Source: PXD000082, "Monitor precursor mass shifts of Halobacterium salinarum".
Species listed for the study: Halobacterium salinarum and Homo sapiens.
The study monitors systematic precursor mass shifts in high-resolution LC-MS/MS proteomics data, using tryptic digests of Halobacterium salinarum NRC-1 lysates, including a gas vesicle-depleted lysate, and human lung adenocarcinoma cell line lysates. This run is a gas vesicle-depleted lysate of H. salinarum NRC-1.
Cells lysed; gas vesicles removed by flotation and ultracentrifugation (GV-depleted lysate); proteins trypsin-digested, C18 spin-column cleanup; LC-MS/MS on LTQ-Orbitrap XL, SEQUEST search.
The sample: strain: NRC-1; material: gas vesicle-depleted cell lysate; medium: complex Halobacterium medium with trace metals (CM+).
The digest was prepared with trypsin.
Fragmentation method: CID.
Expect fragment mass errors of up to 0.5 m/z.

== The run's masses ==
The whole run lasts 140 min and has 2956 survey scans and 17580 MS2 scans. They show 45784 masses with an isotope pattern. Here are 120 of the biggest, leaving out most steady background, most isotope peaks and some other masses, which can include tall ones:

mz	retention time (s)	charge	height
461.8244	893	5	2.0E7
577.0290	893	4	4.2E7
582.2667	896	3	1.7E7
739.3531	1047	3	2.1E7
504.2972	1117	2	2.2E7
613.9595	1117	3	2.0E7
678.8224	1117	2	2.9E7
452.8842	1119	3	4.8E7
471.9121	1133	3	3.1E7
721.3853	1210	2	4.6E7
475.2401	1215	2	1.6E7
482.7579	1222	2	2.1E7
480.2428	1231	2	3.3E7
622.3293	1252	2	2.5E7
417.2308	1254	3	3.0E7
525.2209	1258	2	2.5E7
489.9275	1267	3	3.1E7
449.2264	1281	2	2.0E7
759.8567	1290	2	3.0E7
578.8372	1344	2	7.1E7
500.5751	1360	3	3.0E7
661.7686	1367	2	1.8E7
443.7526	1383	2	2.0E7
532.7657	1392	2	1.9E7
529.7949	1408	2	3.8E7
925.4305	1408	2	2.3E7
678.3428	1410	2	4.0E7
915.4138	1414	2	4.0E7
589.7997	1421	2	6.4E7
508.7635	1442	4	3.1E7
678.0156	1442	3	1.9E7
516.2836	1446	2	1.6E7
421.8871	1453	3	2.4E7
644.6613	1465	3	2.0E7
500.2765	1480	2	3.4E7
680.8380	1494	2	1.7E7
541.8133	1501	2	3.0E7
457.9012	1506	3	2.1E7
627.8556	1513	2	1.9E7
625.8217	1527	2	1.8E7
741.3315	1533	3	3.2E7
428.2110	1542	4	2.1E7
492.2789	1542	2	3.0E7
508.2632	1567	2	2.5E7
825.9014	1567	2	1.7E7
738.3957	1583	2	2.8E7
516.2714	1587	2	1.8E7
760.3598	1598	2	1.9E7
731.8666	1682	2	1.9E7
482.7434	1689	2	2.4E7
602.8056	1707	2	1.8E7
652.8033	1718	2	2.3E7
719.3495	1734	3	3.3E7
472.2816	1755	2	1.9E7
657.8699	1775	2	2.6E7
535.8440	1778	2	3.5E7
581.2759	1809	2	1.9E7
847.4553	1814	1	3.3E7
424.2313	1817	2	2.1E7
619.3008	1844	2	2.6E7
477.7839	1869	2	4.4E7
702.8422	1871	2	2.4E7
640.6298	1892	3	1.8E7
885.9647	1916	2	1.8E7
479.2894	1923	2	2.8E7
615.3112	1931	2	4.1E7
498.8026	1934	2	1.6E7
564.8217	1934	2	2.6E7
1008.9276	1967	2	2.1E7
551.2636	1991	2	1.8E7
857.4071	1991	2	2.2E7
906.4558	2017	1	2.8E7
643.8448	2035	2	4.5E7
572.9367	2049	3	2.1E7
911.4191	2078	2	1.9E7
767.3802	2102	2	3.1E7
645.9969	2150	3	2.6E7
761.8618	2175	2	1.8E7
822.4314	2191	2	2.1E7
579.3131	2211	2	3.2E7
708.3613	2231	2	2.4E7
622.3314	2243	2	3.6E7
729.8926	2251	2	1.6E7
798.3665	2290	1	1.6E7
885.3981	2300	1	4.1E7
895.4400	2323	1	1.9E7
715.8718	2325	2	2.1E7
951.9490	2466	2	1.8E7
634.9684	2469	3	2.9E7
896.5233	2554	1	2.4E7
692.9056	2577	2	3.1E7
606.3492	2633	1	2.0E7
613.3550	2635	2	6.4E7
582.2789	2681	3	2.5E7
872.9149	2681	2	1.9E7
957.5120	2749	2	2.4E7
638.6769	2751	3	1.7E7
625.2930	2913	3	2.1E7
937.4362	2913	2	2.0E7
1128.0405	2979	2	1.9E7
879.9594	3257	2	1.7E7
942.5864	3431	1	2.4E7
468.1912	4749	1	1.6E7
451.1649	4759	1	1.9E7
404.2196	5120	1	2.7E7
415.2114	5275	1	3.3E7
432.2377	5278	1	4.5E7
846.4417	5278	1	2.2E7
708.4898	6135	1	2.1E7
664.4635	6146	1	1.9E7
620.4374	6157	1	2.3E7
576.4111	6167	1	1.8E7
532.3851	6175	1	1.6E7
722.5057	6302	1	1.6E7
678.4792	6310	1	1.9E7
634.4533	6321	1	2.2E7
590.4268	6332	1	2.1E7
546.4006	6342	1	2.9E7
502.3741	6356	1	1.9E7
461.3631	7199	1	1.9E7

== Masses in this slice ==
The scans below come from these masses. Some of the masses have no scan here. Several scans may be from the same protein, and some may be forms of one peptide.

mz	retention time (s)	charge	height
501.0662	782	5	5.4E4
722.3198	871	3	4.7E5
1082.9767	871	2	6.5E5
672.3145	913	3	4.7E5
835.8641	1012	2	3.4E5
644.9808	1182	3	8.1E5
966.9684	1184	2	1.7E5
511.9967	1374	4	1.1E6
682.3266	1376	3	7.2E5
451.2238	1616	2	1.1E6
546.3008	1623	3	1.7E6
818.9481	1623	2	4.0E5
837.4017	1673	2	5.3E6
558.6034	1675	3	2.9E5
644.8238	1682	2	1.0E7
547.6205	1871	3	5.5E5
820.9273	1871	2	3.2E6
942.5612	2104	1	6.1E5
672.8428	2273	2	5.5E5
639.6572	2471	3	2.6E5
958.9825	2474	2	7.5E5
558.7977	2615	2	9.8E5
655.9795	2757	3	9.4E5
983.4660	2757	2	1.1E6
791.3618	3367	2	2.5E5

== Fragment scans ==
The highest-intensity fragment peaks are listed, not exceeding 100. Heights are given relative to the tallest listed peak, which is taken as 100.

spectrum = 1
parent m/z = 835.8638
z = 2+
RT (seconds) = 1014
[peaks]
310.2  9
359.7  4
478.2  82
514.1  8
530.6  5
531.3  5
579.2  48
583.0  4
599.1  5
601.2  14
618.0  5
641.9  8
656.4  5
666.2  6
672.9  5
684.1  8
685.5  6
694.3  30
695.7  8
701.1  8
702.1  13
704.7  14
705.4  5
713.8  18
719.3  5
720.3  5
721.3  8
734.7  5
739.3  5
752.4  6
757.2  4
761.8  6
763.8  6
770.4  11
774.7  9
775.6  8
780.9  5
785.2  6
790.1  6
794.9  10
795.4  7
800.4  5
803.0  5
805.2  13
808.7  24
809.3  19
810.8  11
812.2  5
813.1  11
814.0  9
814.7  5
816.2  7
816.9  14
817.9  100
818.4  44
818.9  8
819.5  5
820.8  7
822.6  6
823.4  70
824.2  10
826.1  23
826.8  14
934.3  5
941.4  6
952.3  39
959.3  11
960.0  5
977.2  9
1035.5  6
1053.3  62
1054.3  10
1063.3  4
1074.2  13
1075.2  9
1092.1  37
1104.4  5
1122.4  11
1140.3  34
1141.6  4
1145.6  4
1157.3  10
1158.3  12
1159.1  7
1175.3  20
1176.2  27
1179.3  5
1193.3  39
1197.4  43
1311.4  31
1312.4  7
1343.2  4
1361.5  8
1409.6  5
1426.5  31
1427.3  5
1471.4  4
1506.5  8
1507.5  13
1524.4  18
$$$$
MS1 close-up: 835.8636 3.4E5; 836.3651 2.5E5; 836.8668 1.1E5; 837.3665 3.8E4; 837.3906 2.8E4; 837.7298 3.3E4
ID: MLDNGSTEEDTPAYK
P(correct): 99%
Next best: -
Fragment annotation:
  310.2 y2
  478.2 y4
  514.1 b5-NH3
  579.2 y5
  599.1 y11++
  601.2 b6-NH3
  618.0 b6
  694.3 y6
  701.1 b7-H2O
  702.1 b7-NH3
  704.7 y13-H2O++
  713.8 y13++
  719.3 b7
  770.4 y14++
  805.2 y7-H2O
  823.4 y7
  824.2 y7 M+1
  826.8 precursor-H2O++
  934.3 y8-H2O
  952.3 y8
  959.3 b9-H2O
  977.2 b9
  1053.3 y9
  1054.3 y9 M+1
  1074.2 b10-H2O
  1075.2 b10-H2O M+1
  1122.4 y10-H2O
  1140.3 y10
  1175.3 b11-H2O
  1193.3 b11
  1197.4 y11
  1311.4 y12
  1312.4 y12 M+1
  1361.5 b13
  1426.5 y13
  1506.5 b14-H2O
  1507.5 b14-NH3
  1524.4 b14

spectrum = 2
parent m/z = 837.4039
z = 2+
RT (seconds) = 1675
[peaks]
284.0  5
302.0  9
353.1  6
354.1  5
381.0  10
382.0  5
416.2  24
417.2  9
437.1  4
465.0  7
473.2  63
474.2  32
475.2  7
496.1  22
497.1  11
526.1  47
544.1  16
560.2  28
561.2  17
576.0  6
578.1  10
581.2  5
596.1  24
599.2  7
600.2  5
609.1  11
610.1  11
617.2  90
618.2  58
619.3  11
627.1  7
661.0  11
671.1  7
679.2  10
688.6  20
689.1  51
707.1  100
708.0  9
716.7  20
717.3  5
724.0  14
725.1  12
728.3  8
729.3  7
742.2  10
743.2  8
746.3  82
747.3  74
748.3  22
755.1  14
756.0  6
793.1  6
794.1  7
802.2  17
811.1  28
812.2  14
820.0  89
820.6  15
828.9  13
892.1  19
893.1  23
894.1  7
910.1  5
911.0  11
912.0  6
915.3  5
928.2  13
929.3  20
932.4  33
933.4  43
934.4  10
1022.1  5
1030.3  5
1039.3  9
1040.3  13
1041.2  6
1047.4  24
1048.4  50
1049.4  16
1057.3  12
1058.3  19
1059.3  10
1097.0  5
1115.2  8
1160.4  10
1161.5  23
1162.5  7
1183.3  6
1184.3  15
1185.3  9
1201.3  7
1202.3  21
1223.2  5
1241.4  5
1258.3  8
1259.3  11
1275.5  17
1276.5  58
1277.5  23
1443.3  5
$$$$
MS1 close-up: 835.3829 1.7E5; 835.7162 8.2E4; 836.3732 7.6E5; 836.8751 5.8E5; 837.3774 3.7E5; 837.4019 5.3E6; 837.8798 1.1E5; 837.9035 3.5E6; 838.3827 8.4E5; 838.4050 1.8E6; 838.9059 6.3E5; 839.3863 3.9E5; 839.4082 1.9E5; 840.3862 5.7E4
ID: ELGVDLDSVEGSGPSGR
P(correct): 99%
Next best: -
Fragment annotation:
  416.2 y4
  417.2 y4 M+1
  473.2 y5
  560.2 y6
  617.2 y7
  742.2 b7
  746.3 y8
  915.3 y10-NH3
  932.4 y10
  1047.4 y11
  1057.3 b10
  1160.4 y12
  1275.5 y13

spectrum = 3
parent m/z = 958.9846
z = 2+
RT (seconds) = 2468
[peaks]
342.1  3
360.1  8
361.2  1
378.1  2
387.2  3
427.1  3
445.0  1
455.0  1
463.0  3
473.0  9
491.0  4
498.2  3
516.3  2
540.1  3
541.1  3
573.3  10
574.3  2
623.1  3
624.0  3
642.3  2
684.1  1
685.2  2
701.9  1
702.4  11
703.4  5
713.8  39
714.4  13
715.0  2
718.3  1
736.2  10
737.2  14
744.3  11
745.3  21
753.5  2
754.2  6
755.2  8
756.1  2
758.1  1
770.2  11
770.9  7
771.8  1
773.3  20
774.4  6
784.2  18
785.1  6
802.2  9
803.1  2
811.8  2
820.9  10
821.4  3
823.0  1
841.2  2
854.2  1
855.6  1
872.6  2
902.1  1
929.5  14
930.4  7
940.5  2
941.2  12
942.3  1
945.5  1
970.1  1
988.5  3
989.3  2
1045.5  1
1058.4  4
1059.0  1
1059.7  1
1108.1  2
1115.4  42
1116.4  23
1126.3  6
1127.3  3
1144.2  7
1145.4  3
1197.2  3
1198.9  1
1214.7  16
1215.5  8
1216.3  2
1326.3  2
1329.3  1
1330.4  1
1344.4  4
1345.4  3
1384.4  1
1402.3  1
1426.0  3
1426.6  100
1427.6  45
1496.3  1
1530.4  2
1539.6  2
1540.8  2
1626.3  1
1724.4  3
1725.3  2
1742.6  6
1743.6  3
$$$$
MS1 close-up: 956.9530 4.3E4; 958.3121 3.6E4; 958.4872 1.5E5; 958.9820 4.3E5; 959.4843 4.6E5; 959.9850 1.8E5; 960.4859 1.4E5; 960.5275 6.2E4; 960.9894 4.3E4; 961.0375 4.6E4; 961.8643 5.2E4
ID: EFTLPDVGEGVAEGELVR
P(correct): 99%
Next best: -
Fragment annotation:
  360.1 b3-H2O
  361.2 b3-H2O M+1
  378.1 b3
  387.2 y3
  473.0 b4-H2O
  491.0 b4
  498.2 y4-H2O
  573.3 y5
  574.3 y5 M+1
  702.4 y6
  713.8 y14++
  755.2 y7-H2O
  756.1 y7-H2O M+1
  770.2 y15++
  773.3 y7
  784.2 b7-H2O
  785.1 b7-H2O M+1
  802.2 b7
  803.1 b7 M+1
  820.9 y16++
  929.5 y9
  930.4 y9 M+1
  988.5 b9
  989.3 b9 M+1
  1058.4 y10
  1115.4 y11
  1116.4 y11 M+1
  1214.7 y12
  1344.4 b13
  1345.4 b13 M+1
  1426.6 y14
  1427.6 y14 M+1
  1539.6 y15
  1540.8 y15 M+1
  1742.6 b17
  1743.6 b17 M+1

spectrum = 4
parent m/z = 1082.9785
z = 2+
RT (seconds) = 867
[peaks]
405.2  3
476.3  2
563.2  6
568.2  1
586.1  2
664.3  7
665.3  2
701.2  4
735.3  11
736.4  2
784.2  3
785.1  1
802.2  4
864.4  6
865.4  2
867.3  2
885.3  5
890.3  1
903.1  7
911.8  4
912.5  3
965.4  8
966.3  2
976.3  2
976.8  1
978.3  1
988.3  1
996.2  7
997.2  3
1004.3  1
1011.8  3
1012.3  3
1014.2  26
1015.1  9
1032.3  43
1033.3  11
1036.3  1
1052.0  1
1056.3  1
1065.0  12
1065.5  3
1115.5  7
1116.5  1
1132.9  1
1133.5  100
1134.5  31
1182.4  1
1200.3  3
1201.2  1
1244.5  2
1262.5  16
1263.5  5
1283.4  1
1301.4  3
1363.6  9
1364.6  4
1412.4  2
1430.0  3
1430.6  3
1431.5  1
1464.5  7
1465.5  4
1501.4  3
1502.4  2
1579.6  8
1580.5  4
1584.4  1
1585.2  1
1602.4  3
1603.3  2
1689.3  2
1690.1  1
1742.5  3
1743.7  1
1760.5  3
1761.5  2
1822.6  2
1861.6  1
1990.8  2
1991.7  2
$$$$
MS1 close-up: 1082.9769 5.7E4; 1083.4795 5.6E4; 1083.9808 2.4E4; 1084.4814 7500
ID: AAAEGGEDTTEPATEATSATER
P(correct): 99%
Next best: -
Fragment annotation:
  405.2 y3
  476.3 y4
  563.2 y5
  664.3 y6
  665.3 y6 M+1
  701.2 b8
  735.3 y7
  736.4 y7 M+1
  784.2 b9-H2O
  785.1 b9-H2O M+1
  802.2 b9
  864.4 y8
  865.4 y8 M+1
  885.3 b10-H2O
  911.8 y18++
  965.4 y9
  966.3 y9 M+1
  976.3 y19++
  1011.8 y20++
  1014.2 b11-H2O
  1015.1 b11-H2O M+1
  1032.3 b11
  1033.3 b11 M+1
  1115.5 y11-H2O
  1133.5 y11
  1134.5 y11 M+1
  1182.4 b13-H2O
  1244.5 y12-H2O
  1262.5 y12
  1263.5 y12 M+1
  1283.4 b14-H2O
  1301.4 b14
  1363.6 y13
  1364.6 y13 M+1
  1412.4 b15-H2O
  1430.6 b15
  1431.5 b15 M+1
  1464.5 y14
  1465.5 y14 M+1
  1501.4 b16
  1502.4 b16 M+1
  1579.6 y15
  1580.5 y15 M+1
  1990.8 b21
  1991.7 b21 M+1

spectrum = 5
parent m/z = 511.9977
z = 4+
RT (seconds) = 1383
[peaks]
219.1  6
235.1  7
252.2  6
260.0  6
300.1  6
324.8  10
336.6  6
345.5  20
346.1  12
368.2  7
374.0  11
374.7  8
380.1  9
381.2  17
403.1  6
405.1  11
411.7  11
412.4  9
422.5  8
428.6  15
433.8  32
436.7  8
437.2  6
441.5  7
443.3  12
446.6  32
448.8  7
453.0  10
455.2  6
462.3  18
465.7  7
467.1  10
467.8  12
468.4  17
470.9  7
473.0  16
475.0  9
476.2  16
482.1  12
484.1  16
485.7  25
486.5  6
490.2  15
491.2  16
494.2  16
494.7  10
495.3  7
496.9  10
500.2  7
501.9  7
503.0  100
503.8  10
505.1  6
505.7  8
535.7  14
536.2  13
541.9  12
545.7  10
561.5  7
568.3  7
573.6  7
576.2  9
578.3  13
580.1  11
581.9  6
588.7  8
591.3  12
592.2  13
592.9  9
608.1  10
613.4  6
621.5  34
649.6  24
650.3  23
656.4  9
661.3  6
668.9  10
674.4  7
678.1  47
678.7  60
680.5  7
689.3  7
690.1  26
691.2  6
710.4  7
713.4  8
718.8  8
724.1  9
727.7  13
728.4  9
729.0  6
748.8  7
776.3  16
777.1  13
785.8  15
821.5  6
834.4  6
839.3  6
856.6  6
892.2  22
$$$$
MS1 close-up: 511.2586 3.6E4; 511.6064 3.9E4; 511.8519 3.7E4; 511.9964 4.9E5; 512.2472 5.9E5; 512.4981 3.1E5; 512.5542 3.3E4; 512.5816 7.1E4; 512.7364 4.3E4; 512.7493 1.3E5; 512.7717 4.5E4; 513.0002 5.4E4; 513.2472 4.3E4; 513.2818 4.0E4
ID: AHPGVEVGDIVHVSGDADDR
P(correct): 99%
Next best: -
Fragment annotation:
  405.1 y3
  433.8 y12+++
  462.3 b5
  476.2 y4
  535.7 y10++
  591.3 y5 or b6
  592.2 y11++
  678.7 y13++
  727.7 y14++ or b15++

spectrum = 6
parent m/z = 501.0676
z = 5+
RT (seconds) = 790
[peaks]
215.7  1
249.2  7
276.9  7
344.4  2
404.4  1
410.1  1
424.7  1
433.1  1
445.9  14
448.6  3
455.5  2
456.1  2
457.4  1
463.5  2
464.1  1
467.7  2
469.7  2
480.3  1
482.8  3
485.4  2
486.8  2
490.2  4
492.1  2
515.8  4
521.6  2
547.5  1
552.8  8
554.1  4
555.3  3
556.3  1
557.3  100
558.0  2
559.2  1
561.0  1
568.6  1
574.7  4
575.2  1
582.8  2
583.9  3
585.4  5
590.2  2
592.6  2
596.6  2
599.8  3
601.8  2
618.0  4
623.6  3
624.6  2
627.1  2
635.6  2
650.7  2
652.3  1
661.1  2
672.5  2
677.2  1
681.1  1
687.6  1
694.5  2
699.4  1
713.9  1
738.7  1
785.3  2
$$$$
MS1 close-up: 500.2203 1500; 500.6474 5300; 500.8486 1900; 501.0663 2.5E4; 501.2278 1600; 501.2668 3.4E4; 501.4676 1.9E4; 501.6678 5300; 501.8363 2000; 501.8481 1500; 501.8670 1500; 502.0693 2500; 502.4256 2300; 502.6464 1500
ID: no reliable match

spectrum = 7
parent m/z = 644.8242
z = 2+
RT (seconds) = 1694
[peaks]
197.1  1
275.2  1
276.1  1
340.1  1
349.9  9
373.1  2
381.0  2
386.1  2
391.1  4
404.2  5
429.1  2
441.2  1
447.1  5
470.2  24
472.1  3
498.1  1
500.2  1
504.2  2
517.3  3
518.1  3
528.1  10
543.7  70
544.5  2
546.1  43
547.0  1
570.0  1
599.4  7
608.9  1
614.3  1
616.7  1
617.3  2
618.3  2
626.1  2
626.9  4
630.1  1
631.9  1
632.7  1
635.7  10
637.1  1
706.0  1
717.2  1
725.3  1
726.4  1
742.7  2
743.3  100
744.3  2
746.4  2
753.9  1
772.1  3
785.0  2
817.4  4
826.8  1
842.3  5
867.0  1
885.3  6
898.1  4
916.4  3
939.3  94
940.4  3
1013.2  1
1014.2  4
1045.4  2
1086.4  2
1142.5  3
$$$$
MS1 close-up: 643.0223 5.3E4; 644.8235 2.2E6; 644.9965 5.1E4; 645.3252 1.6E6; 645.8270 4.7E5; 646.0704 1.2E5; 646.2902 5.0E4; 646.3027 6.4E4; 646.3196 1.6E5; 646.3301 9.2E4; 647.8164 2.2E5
ID: DQEVAELIDTR
P(correct): 98%
Next best: -
Fragment annotation:
  391.1 y3
  472.1 b4
  504.2 y4
  599.4 y5-H2O
  635.7 precursor-H2O++
  746.4 y6
  817.4 y7
  916.4 y8

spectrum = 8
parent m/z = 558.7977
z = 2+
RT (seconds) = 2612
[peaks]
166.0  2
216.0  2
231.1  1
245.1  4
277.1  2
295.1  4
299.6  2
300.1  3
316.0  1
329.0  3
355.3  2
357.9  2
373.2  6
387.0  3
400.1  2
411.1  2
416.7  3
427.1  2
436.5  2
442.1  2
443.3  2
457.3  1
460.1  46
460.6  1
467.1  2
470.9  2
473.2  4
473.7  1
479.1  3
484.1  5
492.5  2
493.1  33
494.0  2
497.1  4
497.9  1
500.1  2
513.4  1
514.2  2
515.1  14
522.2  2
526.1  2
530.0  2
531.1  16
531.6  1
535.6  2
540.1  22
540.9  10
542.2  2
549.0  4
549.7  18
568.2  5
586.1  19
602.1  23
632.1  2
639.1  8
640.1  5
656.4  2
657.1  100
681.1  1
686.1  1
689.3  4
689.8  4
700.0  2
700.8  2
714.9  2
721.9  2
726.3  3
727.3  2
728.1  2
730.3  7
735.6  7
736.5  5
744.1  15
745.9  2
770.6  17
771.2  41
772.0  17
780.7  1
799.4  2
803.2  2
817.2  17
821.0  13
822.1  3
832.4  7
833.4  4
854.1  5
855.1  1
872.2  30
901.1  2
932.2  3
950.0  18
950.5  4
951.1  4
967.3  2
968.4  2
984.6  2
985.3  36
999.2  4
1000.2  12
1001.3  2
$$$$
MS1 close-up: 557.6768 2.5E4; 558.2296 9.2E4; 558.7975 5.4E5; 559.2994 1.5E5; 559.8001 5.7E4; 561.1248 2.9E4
ID: DALSQAASQLL
P(correct): 99%
Next best: -
Fragment annotation:
  245.1 y2
  373.2 y3
  387.0 b4
  460.1 y4
  497.1 b5-H2O
  497.9 b5-H2O M+1
  515.1 b5
  531.1 y5
  549.7 precursor-H2O++
  568.2 b6-H2O
  586.1 b6
  602.1 y6
  639.1 b7-H2O
  657.1 b7
  730.3 y7
  744.1 b8
  817.2 y8
  872.2 b9
  967.3 b10-H2O
  985.3 b10

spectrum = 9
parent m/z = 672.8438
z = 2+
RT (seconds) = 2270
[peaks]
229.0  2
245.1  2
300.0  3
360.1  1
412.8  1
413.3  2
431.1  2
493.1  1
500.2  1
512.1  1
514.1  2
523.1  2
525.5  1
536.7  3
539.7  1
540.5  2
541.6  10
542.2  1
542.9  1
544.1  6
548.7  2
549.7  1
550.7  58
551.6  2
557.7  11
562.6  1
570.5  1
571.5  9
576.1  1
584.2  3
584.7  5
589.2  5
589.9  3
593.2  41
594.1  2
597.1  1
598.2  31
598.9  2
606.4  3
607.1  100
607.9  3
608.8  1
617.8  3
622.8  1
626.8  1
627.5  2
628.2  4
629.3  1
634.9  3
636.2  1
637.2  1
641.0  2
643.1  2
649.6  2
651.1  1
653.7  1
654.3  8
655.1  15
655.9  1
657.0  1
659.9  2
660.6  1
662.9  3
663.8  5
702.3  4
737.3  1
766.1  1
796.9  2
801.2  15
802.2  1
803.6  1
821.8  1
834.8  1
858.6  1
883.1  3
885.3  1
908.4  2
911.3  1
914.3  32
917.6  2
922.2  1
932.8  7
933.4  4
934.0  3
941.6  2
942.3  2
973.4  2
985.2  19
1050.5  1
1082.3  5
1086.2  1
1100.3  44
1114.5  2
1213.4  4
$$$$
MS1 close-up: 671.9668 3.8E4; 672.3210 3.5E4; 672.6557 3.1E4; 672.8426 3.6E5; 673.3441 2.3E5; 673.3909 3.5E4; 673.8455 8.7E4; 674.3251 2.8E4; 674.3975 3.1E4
ID: YDHGTQVIADIL
P(correct): 99%
Next best: -
Fragment annotation:
  245.1 y2
  541.6 b10-H2O++
  544.1 y5
  550.7 b10++
  598.2 b11-H2O++
  607.1 b11++
  663.8 precursor-H2O++
  702.3 b6
  801.2 b7
  802.2 b7 M+1
  914.3 b8
  985.2 b9
  1082.3 b10-H2O
  1100.3 b10
  1213.4 b11

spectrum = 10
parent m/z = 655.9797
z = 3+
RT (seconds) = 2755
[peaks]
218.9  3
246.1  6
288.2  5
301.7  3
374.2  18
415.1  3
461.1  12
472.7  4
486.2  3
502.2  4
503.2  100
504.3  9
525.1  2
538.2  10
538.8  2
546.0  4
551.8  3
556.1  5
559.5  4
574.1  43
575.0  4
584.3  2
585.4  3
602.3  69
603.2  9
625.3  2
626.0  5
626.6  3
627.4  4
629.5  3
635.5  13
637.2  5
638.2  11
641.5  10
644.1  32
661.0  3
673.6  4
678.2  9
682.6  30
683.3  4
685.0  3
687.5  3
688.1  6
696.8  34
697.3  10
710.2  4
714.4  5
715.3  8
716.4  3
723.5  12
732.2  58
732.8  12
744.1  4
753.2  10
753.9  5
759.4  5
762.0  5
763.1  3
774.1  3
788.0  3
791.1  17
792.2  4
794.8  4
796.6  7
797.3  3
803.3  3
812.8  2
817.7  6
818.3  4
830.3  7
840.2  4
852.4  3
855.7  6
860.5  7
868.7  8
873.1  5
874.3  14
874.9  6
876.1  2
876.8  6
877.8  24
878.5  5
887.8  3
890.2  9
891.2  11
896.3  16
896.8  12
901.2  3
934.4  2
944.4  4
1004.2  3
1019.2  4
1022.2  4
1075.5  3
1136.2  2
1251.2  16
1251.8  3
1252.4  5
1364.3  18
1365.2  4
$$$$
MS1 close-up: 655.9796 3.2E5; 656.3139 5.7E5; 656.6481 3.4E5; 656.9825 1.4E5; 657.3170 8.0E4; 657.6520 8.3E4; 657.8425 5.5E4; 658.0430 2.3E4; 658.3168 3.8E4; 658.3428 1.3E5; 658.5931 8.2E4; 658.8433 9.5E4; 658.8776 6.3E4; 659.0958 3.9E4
ID: SMLEISTEMNDLVEQAR
P(correct): 99%
Next best: -
Fragment annotation:
  218.9 b2
  246.1 y2
  374.2 y3
  461.1 b4
  472.7 y8++
  503.2 y4
  504.3 y4 M+1
  538.2 y9++
  556.1 b5-H2O
  574.1 b5
  575.0 b5 M+1
  602.3 y5
  603.2 y5 M+1
  644.1 y11-H2O++ or b6-NH3
  682.6 b12++
  696.8 y12++
  715.3 y6
  716.4 y6 M+1
  723.5 b13-H2O++
  732.2 b13++
  753.2 y13++
  817.7 y14++
  830.3 y7
  874.3 y15++
  891.2 b8
  896.3 b16++
  944.4 y8
  1022.2 b9
  1075.5 y9
  1136.2 b10
  1251.2 b11
  1364.3 b12
  1365.2 b12 M+1

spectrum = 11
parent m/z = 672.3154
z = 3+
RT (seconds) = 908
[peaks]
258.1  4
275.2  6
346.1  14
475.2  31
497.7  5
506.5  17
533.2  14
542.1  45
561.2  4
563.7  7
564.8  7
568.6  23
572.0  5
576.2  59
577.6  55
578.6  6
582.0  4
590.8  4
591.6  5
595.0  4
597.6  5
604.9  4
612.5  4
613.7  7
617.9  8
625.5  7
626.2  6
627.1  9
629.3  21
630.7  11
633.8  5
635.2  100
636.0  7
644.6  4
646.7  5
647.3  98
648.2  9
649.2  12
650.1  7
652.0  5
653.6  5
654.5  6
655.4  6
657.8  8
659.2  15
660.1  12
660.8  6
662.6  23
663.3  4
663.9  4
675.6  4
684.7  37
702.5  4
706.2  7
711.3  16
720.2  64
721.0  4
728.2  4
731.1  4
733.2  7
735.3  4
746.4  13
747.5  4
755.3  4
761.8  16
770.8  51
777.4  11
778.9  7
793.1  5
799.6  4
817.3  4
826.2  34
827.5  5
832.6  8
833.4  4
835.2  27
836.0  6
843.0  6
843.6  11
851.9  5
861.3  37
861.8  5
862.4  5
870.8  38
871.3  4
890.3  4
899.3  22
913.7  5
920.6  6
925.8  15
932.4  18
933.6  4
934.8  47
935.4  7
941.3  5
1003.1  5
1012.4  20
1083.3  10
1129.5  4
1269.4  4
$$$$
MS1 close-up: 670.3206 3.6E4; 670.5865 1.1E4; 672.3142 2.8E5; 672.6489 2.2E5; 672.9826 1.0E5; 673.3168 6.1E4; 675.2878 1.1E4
ID: AAETGHSTAGEAADVATEAGAK
P(correct): 99%
Next best: -
Fragment annotation:
  258.1 y3-NH3
  346.1 y4
  475.2 y5
  506.5 b11++
  533.2 b12-H2O++
  542.1 b12++
  568.6 b13-H2O++
  576.2 y6
  577.6 b13++
  629.3 y7-H2O
  630.7 y14++
  635.2 b14++
  647.3 y7
  648.2 y7 M+1
  684.7 b15++
  711.3 b16-H2O++
  720.2 b16++
  746.4 y8
  747.5 y8 M+1
  755.3 b8
  761.8 b17-H2O++
  770.8 b17++
  826.2 b9
  835.2 b18++
  861.3 y9
  870.8 b19++
  899.3 b20++
  925.8 b21-H2O++
  932.4 y10
  933.6 y10 M+1
  934.8 b21++
  1012.4 b11
  1083.3 b12
  1269.4 b14

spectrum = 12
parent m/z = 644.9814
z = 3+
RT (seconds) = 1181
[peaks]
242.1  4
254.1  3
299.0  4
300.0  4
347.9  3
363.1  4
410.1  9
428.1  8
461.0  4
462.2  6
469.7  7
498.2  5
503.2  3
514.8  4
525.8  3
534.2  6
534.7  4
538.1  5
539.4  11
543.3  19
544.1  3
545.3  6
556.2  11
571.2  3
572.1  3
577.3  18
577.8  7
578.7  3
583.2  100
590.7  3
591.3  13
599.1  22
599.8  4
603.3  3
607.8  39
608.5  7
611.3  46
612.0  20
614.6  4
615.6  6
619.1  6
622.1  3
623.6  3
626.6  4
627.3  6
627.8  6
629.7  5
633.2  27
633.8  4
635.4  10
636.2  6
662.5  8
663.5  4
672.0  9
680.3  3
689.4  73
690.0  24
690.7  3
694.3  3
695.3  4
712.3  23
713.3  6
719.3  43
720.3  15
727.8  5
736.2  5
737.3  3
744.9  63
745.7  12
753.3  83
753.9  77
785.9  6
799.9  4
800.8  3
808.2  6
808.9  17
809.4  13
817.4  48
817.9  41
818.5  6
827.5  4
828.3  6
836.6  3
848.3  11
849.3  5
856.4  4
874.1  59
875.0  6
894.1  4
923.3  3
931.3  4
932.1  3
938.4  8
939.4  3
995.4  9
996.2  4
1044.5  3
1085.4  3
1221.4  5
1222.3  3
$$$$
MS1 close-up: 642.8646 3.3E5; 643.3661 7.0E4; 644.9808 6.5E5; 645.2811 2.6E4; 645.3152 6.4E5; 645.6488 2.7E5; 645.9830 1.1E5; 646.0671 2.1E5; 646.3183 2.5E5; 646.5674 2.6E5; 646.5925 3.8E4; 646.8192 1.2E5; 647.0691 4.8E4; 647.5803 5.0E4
ID: ADLQQRPEFEGAEVTDK
P(correct): 99%
Next best: -
Fragment annotation:
  300.0 b3
  363.1 y3
  410.1 b4-H2O
  428.1 b4
  462.2 y4
  498.2 y9++
  543.3 b9++
  556.2 b5
  583.2 y15+++
  591.3 y5
  599.1 b10-H2O++ or b10-NH3++
  607.8 b10++
  611.3 y11++
  672.0 b12++
  689.4 y12++
  694.3 b6-H2O
  712.3 b6
  713.3 b6 M+1
  719.3 y7
  720.3 y7 M+1
  753.3 y13++
  808.9 y14-NH3++ or y14-H2O++
  809.4 b7
  817.4 y14++
  848.3 y8
  849.3 y8 M+1
  874.1 y15++
  938.4 b8
  939.4 b8 M+1
  995.4 y9
  996.2 y9 M+1
  1085.4 b9
  1221.4 y11
  1222.3 y11 M+1

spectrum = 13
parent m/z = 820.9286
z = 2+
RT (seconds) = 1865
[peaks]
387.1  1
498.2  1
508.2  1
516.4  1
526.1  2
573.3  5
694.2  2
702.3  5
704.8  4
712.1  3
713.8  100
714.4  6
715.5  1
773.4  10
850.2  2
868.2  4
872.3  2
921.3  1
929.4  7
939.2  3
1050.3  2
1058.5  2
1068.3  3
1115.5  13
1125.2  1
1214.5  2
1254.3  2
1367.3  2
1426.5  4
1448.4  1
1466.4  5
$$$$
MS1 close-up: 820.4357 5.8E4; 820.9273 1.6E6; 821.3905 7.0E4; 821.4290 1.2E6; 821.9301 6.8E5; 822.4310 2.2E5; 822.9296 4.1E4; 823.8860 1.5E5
Against scan 3, this peptide measures about 276.11 Da lighter. Shared peaks include scan 3's y5, y6, y7, y9, y10, y11, y14 and y14++. Shifted by that mass: scan 3's b7 to 526.1 (b5 here), b9 to 712.1 (b7 here), b13 to 1068.3 (b11 here), b17 to 1466.4 (b15 here).
ID: TLPDVGEGVAEGELVR
P(correct): 99%
Next best: -
Fragment annotation:
  387.1 y3
  508.2 b5-H2O
  526.1 b5
  573.3 y5
  694.2 b7-H2O
  702.3 y6
  704.8 y14-H2O++
  712.1 b7
  713.8 y14++
  773.4 y7
  850.2 b9-H2O
  868.2 b9
  921.3 b10-H2O
  929.4 y9
  939.2 b10
  1050.3 b11-H2O
  1058.5 y10
  1068.3 b11
  1115.5 y11
  1254.3 b13
  1426.5 y14
  1466.4 b15

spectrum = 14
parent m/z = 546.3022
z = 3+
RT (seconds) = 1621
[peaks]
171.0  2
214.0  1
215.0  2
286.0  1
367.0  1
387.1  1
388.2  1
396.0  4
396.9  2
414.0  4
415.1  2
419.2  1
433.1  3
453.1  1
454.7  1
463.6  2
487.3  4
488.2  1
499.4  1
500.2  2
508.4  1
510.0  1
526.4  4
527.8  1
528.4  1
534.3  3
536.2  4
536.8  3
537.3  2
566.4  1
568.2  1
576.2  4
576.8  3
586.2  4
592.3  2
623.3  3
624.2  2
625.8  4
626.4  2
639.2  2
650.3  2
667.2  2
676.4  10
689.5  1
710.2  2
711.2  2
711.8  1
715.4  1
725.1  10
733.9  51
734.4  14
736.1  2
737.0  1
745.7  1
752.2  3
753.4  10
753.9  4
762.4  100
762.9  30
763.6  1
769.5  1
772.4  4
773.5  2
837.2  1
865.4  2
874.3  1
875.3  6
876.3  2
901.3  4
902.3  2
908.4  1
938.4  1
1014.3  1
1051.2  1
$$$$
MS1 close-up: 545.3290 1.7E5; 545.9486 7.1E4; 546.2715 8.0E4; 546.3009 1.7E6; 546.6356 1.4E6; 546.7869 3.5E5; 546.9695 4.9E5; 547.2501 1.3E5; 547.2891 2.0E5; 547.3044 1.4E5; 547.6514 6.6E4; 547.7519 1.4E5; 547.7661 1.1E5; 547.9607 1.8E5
ID: IGDTVHIEGEVVQIK
P(correct): 99%
Next best: -
Fragment annotation:
  433.1 b8++
  487.3 y4
  488.2 y4 M+1
  526.4 b10++
  576.8 y10++
  586.2 y5
  623.3 b6
  624.2 b6 M+1
  626.4 y11++
  676.4 y12++
  725.1 y13-H2O++
  733.9 y13++
  753.4 y14-H2O++
  762.4 y14++
  772.4 y7
  773.5 y7 M+1
  901.3 y8
  902.3 y8 M+1

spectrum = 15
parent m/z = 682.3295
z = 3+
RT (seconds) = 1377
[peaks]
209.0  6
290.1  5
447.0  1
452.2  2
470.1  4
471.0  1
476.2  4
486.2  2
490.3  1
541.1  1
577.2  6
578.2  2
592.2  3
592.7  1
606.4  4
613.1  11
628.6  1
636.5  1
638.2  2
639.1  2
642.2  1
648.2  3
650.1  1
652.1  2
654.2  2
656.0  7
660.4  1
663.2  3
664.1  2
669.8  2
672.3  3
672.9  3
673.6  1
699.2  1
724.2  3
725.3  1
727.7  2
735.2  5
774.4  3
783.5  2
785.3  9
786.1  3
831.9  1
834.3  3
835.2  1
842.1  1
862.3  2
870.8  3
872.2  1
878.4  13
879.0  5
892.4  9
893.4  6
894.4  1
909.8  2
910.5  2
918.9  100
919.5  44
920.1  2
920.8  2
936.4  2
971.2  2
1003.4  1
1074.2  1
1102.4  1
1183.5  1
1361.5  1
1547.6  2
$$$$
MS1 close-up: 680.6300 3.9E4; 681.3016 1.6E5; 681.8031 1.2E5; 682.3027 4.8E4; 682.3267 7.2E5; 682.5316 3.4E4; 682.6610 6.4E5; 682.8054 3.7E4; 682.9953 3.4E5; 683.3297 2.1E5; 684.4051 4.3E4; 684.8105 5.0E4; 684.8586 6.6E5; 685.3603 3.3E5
ID: AHPGVEVGDIVHVSGDADDR
P(correct): 99%
Next best: -
Fragment annotation:
  209.0 b2
  290.1 y2
  476.2 y4
  592.2 y11++
  606.4 b12++
  613.1 y18+++
  648.2 y6
  656.0 b13++
  672.3 b7-H2O
  735.2 y7
  785.3 b16++
  834.3 y8
  835.2 y8 M+1
  862.3 b9
  878.4 b18++
  918.9 y18++

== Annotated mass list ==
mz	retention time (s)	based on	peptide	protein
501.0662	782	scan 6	no label	-
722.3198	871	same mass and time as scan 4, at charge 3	AAAEGGEDTTEPATEATSATER	dsa
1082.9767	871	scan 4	AAAEGGEDTTEPATEATSATER	dsa
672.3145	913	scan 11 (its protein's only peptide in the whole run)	AAETGHSTAGEAADVATEAGAK	rnz (rests on one peptide)
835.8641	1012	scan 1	MLDNGSTEEDTPAYK	S1 motif domain-containing protein (Q9HRB0)
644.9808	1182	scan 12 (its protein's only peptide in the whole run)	ADLQQRPEFEGAEVTDK	FAD-dependent oxidoreductase (Homolog togeranylgeranyl reductase) (Q9HS24) (rests on one peptide)
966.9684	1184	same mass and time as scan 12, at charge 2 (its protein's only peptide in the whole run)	ADLQQRPEFEGAEVTDK	FAD-dependent oxidoreductase (Homolog togeranylgeranyl reductase) (Q9HS24) (rests on one peptide)
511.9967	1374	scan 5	AHPGVEVGDIVHVSGDADDR	S1 motif domain-containing protein (Q9HRB0)
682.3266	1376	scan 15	AHPGVEVGDIVHVSGDADDR	S1 motif domain-containing protein (Q9HRB0)
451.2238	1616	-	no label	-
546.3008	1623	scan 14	IGDTVHIEGEVVQIK	S1 motif domain-containing protein (Q9HRB0)
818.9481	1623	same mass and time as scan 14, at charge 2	IGDTVHIEGEVVQIK	S1 motif domain-containing protein (Q9HRB0)
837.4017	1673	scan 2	ELGVDLDSVEGSGPSGR	dsa
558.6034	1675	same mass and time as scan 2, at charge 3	ELGVDLDSVEGSGPSGR	dsa
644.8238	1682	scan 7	DQEVAELIDTR	DHH/RecJ family phosphoesterase (Q9HQW0)
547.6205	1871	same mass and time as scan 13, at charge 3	TLPDVGEGVAEGELVR	dsa
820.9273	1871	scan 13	TLPDVGEGVAEGELVR	dsa
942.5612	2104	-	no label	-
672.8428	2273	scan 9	YDHGTQVIADIL	S1 motif domain-containing protein (Q9HRB0)
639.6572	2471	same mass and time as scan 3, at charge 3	EFTLPDVGEGVAEGELVR	dsa
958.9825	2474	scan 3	EFTLPDVGEGVAEGELVR	dsa
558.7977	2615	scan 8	DALSQAASQLL	DHH/RecJ family phosphoesterase (Q9HQW0)
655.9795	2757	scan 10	SMLEISTEMNDLVEQAR	dsa
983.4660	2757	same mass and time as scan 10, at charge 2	SMLEISTEMNDLVEQAR	dsa
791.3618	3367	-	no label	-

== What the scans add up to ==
- Scans 1, 5, 9, 14 and 15: 4 peptides of S1 motif domain-containing protein (VNG_0779C, Q9HRB0). These scans cover residues 118-132, 161-180, 329-343 and 456-467 of its 604 residues.
- Scans 2, 3, 4, 10 and 13: 5 peptides of Dihydrolipoamide S-acetyltransferase (dsa, Q9HN75). These scans cover residues 4-21, 119-135, 143-164 and 365-381 of its 478 residues.
- Scans 7 and 8: 2 peptides of DHH/RecJ family phosphoesterase (VNG_0983C, Q9HQW0). These scans cover residues 63-73 and 373-383 of its 484 residues.